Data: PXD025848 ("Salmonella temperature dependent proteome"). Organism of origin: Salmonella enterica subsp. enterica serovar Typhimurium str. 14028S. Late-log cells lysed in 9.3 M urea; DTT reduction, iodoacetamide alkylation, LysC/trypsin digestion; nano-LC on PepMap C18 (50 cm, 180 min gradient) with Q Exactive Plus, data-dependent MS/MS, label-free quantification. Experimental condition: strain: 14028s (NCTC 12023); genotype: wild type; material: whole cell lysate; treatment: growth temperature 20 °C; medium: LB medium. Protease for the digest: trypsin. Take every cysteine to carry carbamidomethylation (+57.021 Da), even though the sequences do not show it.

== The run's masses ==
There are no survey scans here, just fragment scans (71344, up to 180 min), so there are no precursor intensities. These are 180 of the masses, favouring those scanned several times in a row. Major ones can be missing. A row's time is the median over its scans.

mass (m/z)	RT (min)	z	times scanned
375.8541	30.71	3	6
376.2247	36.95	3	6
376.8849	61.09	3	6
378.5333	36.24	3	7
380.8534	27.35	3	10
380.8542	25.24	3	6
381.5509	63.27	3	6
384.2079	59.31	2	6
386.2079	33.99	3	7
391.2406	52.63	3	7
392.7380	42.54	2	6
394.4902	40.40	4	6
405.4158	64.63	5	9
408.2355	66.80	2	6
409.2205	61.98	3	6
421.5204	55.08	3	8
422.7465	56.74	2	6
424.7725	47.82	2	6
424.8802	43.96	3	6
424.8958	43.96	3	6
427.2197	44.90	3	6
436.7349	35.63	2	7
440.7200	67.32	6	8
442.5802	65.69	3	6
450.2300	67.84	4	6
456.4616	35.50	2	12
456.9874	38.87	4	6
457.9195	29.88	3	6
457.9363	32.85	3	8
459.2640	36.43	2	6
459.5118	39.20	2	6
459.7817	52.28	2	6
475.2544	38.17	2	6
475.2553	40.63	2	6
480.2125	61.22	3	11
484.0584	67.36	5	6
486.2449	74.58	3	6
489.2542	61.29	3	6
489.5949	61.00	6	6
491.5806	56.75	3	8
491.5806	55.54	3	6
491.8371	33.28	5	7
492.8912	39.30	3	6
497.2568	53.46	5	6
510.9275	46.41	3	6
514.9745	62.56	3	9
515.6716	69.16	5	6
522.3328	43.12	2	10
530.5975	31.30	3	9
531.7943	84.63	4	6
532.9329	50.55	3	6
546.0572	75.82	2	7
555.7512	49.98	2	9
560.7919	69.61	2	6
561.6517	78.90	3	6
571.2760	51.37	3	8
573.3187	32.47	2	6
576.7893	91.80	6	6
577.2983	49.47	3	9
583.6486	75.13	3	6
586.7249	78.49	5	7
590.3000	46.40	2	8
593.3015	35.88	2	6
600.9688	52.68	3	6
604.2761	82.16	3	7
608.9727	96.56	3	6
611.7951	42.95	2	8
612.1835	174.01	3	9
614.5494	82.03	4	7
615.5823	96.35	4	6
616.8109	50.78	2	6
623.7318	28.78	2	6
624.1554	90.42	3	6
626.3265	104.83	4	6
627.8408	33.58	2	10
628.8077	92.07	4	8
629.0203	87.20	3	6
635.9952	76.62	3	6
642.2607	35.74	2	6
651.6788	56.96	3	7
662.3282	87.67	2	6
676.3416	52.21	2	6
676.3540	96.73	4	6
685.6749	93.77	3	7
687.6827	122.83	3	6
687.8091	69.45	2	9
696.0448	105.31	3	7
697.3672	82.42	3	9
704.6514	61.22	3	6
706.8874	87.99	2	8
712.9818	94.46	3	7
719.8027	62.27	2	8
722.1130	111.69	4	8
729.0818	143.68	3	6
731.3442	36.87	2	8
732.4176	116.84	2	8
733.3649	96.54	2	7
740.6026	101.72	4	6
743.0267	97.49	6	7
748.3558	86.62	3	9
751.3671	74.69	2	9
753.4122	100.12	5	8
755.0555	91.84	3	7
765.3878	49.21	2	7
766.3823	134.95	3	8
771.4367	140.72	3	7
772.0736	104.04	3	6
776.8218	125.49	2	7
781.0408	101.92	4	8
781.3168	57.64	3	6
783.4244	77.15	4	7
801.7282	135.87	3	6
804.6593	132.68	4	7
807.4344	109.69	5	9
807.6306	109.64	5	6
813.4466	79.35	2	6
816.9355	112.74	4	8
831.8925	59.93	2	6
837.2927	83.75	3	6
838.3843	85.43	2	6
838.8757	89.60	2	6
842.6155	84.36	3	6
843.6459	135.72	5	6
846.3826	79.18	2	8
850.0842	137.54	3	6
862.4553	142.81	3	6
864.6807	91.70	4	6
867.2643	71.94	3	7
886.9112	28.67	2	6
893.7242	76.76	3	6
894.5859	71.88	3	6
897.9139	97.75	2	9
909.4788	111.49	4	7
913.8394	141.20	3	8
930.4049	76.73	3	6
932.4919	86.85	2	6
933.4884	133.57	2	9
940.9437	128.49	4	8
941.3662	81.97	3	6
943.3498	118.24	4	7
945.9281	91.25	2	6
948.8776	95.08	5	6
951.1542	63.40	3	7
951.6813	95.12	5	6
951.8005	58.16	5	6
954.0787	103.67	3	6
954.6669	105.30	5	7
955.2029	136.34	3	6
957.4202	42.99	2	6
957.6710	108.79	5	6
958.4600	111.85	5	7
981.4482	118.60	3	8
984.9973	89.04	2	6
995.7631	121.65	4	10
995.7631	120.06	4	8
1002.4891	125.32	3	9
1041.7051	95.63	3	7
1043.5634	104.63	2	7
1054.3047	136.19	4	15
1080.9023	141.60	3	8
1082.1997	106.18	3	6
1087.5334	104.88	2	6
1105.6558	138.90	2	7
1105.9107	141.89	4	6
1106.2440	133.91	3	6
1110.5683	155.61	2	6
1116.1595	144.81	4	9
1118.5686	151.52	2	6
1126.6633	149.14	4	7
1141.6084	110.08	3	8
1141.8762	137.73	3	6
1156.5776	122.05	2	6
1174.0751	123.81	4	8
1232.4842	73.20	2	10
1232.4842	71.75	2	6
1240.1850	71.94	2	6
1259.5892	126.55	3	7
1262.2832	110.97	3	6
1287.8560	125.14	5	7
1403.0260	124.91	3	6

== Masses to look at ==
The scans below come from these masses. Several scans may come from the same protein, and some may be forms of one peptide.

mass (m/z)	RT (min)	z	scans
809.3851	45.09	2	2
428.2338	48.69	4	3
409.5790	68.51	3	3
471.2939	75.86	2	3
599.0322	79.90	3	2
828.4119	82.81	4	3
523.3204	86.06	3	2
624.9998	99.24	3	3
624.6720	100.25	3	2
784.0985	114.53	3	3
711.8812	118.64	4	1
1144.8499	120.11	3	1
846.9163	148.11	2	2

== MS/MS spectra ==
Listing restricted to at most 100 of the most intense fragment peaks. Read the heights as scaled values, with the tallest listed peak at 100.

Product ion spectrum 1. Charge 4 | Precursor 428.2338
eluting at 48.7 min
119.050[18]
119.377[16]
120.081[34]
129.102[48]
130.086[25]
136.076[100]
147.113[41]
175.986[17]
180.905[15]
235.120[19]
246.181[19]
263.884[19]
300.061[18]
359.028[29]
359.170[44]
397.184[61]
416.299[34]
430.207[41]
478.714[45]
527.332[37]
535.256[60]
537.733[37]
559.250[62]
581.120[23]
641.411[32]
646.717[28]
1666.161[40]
Annotation: 147.11 y1, 416.30 y3, 641.41 y5, 359.17 b3, 430.21 b4, 559.25 b5, 397.18 b7++, 478.71 b8++, 535.26 b9++, 129.10 y1-H2O, 130.09 y1-NH3, 527.33 y4-NH3, 235.12 int. PH, 136.08 immonium Y
Shortlist:
* RSDAEPHYLPQLRK, probability 99%
From: Cell division topological specificity factor (minE, P65363)

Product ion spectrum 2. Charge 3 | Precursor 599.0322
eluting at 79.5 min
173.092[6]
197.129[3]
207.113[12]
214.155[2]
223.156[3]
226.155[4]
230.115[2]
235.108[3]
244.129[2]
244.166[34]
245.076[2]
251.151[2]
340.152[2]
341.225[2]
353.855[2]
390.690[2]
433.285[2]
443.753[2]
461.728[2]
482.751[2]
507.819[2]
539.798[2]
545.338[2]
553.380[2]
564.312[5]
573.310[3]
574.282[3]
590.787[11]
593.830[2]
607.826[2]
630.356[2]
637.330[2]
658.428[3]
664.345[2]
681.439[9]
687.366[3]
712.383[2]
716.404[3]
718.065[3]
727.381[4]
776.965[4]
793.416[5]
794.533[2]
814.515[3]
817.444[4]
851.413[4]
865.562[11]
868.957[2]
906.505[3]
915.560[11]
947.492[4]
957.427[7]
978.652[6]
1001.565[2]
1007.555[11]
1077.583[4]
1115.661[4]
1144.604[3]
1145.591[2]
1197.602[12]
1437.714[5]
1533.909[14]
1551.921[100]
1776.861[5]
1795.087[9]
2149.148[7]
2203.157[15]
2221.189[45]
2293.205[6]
Annotation: 244.17 y2, 716.40 y6, 817.44 y7, 1001.57 y9, 553.38 b5, 681.44 b6, 341.23 b6++, 794.53 b7, 865.56 b8, 433.29 b8++, 978.65 b9, 1551.92 b14, 226.16 y2-H2O, 1533.91 b14-H2O, 1795.09 precursor, 230.12 int. TQ
Shortlist:
* ARVLLQLALTQTKDPK, probability 90%
From: asparaginase (ansB, A0A0F6B6K9)
Likely interfering peptide: TAAAADRTGHALLHTLYQQNLK (4+, m/z 599.07): 173.09 b2, 244.13 b3, 630.36 y5, 906.51 y7, 1007.56 y8, 2221.19 y20

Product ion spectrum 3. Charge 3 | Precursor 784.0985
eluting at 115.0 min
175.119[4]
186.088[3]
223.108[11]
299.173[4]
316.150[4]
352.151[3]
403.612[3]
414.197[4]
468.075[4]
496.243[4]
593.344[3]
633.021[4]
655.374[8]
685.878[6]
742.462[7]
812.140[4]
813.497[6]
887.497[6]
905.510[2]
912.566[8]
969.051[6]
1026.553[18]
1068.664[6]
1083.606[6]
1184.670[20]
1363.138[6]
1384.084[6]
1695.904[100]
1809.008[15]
Annotation: 175.12 y1, 1184.67 y10, 685.88 y12++, 1695.90 y15, 1809.01 y16, 969.05 y17++, 1026.55 y18++, 186.09 b2, 299.17 b3, 414.20 b4, 655.37 b6
Shortlist:
* NALDKIPLDADLRDAIELAQR, probability 90%
From: Dual-action ribosomal maturation protein DarP (darP, P60829)

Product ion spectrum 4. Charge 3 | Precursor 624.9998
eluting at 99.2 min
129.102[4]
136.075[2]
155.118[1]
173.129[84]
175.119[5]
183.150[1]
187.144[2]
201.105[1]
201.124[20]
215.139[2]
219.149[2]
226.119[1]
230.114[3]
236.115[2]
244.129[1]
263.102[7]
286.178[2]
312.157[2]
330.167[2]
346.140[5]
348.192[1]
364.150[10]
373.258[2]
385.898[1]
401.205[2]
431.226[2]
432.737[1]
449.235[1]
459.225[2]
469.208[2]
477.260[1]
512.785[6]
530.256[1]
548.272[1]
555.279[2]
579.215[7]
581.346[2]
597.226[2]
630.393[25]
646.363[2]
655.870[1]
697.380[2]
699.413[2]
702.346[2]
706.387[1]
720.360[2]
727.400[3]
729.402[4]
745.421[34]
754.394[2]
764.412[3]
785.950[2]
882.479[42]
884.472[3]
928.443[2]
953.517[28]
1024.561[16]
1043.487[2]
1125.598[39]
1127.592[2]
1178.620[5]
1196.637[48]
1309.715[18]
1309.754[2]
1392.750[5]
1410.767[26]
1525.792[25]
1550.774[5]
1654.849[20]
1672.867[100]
Annotation: 175.12 y1, 373.26 y3, 630.39 y6, 745.42 y7, 882.48 y8, 953.52 y9, 477.26 y9++, 1024.56 y10, 512.79 y10++, 1125.60 y11, 1196.64 y12, 1309.72 y13, 1410.77 y14, 1525.79 y15, 1672.87 y16, 201.12 b2, 348.19 b3, 432.74 y8-H2O++, 1178.62 y12-H2O, 646.36 y13-H2O++, 1392.75 y14-H2O, 697.38 y14-NH3++, 754.39 y15-H2O++, 1654.85 y16-H2O, 173.13 a2, 187.14 int. TL-CO, 215.14 int. TL, 226.12 int. ATA-H2O, 244.13 int. ATA, 263.10 int. FD, 286.18 int. TLA, 312.16 int. DTL-H2O, 330.17 int. DTL, 346.14 int. FDT-H2O, 364.15 int. FDT, 401.21 int. DTLA
Shortlist:
* TVFDTLATAAHN(+0.98)GTVVVR, probability 99%
From: asparaginase (ansB, A0A0F6B6K9)

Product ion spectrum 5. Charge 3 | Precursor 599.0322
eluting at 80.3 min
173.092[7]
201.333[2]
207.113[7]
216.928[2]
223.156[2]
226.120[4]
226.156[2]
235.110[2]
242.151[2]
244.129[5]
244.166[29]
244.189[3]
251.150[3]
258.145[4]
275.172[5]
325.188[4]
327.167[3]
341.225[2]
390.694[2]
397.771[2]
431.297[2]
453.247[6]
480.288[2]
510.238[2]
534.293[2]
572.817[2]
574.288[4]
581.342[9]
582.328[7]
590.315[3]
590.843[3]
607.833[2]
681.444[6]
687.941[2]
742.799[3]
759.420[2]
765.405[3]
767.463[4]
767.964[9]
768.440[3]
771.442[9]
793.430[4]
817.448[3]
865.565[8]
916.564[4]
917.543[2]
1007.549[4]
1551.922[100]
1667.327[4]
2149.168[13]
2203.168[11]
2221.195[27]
Same precursor as scan 2. Recurring here: scan 2's b6, b6++, b8, b14, y2 and y7.
Annotation: 244.17 y2, 817.45 y7, 681.44 b6, 341.23 b6++, 397.77 b7++, 865.57 b8, 1551.92 b14, 226.16 y2-H2O, 767.46 b14-H2O++, 767.96 b14-NH3++, 242.15 int. LQ, 244.13 int. KD
Shortlist:
* ARVLLQLALTQTKDPK, probability 90%
From: asparaginase (ansB, A0A0F6B6K9)

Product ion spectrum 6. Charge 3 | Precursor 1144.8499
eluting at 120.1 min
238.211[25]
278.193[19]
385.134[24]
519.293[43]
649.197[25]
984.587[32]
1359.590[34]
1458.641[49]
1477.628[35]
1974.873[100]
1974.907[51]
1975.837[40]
Annotation: 519.29 y4, 1974.87 y17, 1359.59 b11, 1458.64 b12, 385.13 int. PGDD
Shortlist:
* MTKQPEDWLDDVPGDDIEDEDDEIIWVSK, probability 60%
* anything else, probability 40%
From: Dual-action ribosomal maturation protein DarP (darP, P60829), if the peptide is right

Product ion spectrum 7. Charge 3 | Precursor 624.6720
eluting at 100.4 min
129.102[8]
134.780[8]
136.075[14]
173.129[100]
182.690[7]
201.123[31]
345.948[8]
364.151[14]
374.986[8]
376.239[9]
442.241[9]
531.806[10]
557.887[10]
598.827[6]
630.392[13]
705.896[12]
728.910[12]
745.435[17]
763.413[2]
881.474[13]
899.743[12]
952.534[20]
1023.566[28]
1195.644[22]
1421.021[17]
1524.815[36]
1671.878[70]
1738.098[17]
Relative to scan 4, this peptide measures about 0.98 Da lighter. Shared peaks include scan 4's b2 and y6. Shifted by that mass: scan 4's y9 to 952.53, y10 to 1023.57, y12 to 1195.64, y15 to 1524.82, y16 to 1671.88.
Annotation: 630.39 y6, 952.53 y9, 1023.57 y10, 1195.64 y12, 1524.82 y15, 1671.88 y16, 201.12 b2, 173.13 a2, 364.15 int. FDT
Shortlist:
* TVFDTLATAAHNGTVVVR, probability 90%
From: asparaginase (ansB, A0A0F6B6K9)

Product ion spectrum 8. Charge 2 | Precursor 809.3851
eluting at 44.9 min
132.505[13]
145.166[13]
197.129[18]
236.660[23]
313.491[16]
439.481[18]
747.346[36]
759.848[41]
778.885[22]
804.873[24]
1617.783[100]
Annotation: 747.35 y7, 759.85 y15++, 197.13 b2
Shortlist:
* VPTGATTQDAEVDDAK, probability 60%
* anything else, probability 40%
From: asparaginase (ansB, A0A0F6B6K9), if the peptide is right

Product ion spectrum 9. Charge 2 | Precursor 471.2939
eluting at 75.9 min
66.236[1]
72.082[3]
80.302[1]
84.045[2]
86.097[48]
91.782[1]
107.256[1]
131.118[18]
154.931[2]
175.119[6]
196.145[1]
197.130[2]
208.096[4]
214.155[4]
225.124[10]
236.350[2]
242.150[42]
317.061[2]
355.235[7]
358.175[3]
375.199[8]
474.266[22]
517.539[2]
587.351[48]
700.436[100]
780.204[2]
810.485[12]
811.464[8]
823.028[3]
Annotation: 175.12 y1, 375.20 y3, 474.27 y4, 587.35 y5, 700.44 y6, 242.15 b2, 355.24 b3, 358.18 y3-NH3, 810.49 y7-H2O, 811.46 y7-NH3, 225.12 b2-NH3, 214.16 a2, 72.08 immonium V, 84.05 immonium E-H2O, 86.10 immonium L/I
Shortlist:
* LQIIVAER, probability 99%
From: Cell division topological specificity factor (minE, P65363)

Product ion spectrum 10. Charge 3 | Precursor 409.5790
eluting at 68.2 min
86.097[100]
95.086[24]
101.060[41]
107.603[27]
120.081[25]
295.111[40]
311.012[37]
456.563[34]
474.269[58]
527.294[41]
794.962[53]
Annotation: 474.27 y4, 527.29 b4, 86.10 immonium L/I
Shortlist:
* ERLQIIVAER, probability 60%
* anything else, probability 40%
From: Cell division topological specificity factor (minE, P65363), if the peptide is right

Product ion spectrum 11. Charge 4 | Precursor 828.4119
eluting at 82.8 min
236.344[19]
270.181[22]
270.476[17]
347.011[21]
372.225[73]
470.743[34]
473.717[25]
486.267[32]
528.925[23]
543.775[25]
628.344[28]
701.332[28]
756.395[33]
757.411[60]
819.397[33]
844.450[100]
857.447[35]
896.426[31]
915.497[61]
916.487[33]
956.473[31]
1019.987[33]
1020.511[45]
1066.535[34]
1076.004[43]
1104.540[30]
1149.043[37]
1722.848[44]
Annotation: 372.23 y3, 486.27 y4, 757.41 y7, 844.45 y8, 915.50 y9, 1019.99 y19++, 628.34 b6, 756.40 b8, 857.45 b9, 543.78 b11++, 701.33 b14++, 1149.04 b22++, 1104.54 y21-NH3++, 470.74 b10-H2O++, 956.47 b19-H2O++
Shortlist:
* SSRVPTGATTQDAEVDDAKYGFVASGTLNPQK, probability 90%
From: asparaginase (ansB, A0A0F6B6K9)

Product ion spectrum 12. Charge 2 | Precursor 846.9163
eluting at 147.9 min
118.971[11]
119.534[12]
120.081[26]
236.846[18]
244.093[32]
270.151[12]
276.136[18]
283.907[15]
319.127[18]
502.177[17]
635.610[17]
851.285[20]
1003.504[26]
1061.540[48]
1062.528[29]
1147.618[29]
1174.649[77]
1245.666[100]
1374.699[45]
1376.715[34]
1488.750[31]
Annotation: 319.13 y3, 1061.54 b8, 1174.65 b9, 1245.67 b10, 1374.70 b11, 1488.75 b12, 502.18 y5-NH3, 244.09 int. EN, 276.14 int. FQ, 120.08 immonium F
Shortlist:
* (-17.03)-QIFQYLRELAENEG, probability 90%
From: Dual-action ribosomal maturation protein DarP (darP, P60829)

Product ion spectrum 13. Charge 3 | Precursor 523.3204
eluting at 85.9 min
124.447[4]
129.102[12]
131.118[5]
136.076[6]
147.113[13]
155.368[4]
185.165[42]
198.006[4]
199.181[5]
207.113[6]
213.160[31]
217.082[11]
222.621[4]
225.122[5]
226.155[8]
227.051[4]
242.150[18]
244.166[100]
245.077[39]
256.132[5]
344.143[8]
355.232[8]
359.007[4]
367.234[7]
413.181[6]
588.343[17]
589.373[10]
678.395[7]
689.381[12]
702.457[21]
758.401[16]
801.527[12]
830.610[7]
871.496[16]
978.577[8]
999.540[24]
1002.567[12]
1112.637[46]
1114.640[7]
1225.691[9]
Annotation: 147.11 y1, 244.17 y2, 588.34 y5, 1114.64 y10, 678.40 y12++, 213.16 b2, 129.10 y1-H2O, 226.16 y2-H2O, 1225.69 y11-NH3, 185.17 a2, 355.23 int. LLQ
Shortlist:
* VLLQLALTQTKDPK, probability 85%
* anything else, probability 15%
From: asparaginase (ansB, A0A0F6B6K9)

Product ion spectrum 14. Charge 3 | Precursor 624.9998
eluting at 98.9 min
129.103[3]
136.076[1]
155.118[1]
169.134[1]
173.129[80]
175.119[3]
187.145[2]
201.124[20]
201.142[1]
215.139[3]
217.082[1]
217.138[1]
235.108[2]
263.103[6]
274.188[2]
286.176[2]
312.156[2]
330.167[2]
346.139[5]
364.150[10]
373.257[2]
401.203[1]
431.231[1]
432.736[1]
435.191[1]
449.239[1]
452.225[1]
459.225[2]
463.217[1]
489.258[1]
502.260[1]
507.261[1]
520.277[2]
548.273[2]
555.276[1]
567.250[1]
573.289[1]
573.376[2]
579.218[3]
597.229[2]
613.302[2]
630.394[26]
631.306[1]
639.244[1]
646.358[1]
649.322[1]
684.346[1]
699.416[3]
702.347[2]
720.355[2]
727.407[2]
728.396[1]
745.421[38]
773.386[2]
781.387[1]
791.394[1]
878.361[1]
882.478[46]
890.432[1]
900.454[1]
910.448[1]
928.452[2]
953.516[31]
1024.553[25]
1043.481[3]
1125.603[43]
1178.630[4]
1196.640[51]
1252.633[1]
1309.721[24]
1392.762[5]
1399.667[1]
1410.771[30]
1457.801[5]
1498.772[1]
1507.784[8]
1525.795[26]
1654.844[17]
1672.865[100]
Same precursor as scan 4 and at about the same time. Shared peaks include that scan's y9, y10, y11, y12, y13, y14, y15 and y16.
Annotation: 175.12 y1, 274.19 y2, 373.26 y3, 573.38 y5, 630.39 y6, 745.42 y7, 882.48 y8, 953.52 y9, 1024.55 y10, 1125.60 y11, 1196.64 y12, 1309.72 y13, 1410.77 y14, 1525.80 y15, 1672.87 y16, 201.12 b2, 463.22 b4, 727.41 y7-H2O, 728.40 y7-NH3, 432.74 y8-H2O++, 1178.63 y12-H2O, 646.36 y13-H2O++, 1392.76 y14-H2O, 1507.78 y15-H2O, 1654.84 y16-H2O, 613.30 b12-H2O++, 791.39 b16-H2O++, 173.13 a2, 187.15 int. TL-CO, 215.14 int. TL, 217.08 int. DT, 235.11 int. FD-CO, 263.10 int. FD, 286.18 int. TLA, 312.16 int. DTL-H2O, 330.17 int. DTL, 346.14 int. FDT-H2O, 364.15 int. FDT, 401.20 int. DTLA
Shortlist:
* TVFDTLATAAHN(+0.98)GTVVVR, probability 99%
From: asparaginase (ansB, A0A0F6B6K9)

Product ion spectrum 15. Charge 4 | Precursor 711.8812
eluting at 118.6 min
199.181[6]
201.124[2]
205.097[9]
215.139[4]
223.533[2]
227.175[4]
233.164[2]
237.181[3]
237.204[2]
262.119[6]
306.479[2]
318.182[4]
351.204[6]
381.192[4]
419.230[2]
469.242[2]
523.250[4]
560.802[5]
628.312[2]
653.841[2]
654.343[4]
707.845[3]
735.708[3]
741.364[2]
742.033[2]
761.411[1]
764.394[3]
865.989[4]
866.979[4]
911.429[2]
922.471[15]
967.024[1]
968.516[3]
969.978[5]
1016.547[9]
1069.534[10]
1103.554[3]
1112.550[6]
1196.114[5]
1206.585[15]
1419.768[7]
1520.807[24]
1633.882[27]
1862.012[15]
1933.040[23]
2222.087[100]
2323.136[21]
Annotation: 560.80 y9++, 653.84 y10++, 1419.77 y11, 1520.81 y12, 1633.88 y13, 866.98 y14++, 1862.01 y15, 1933.04 y16, 967.02 y16++, 1016.55 y17++, 227.18 b2, 1112.55 b11, 1103.55 y9-NH3, 199.18 a2
Shortlist:
* LIVEGDDAVAEVLTLWPHADRQQLR, probability 90%
From: Dual-action ribosomal maturation protein DarP (darP, P60829)

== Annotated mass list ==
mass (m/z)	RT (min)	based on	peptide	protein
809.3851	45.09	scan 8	VPTGATTQDAEVDDAK (uncertain)	ansB, if the peptide is right
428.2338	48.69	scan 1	RSDAEPHYLPQLRK	minE
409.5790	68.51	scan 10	ERLQIIVAER (uncertain)	minE, if the peptide is right
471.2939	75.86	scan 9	LQIIVAER	minE
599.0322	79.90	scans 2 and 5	ARVLLQLALTQTKDPK	ansB
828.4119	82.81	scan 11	SSRVPTGATTQDAEVDDAKYGFVASGTLNPQK	ansB
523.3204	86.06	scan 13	VLLQLALTQTKDPK	ansB
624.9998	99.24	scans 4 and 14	TVFDTLATAAHN(+0.98)GTVVVR	ansB
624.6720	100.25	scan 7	TVFDTLATAAHNGTVVVR	ansB
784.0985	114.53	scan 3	NALDKIPLDADLRDAIELAQR	darP
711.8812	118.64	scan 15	LIVEGDDAVAEVLTLWPHADRQQLR	darP
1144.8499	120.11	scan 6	MTKQPEDWLDDVPGDDIEDEDDEIIWVSK (uncertain)	darP, if the peptide is right
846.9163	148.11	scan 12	(-17.03)-QIFQYLRELAENEG	darP

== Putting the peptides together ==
- Scans 1 and 9: 2 peptides of Cell division topological specificity factor (minE, P65363). These scans cover residues 22-29 and 31-44 of its 88 residues. Scan 10 may belong here too.
- Scans 2, 4, 5, 7, 11, 13 and 14: 4 peptides of asparaginase (ansB, A0A0F6B6K9). These scans cover residues 274-339 of its 348 residues. Scan 8 may belong here too.
- Scans 3, 12 and 15: 3 peptides of Dual-action ribosomal maturation protein DarP (darP, P60829). These scans cover residues 52-72, 125-149 and 170-183 of its 183 residues. Scan 6 may belong here too.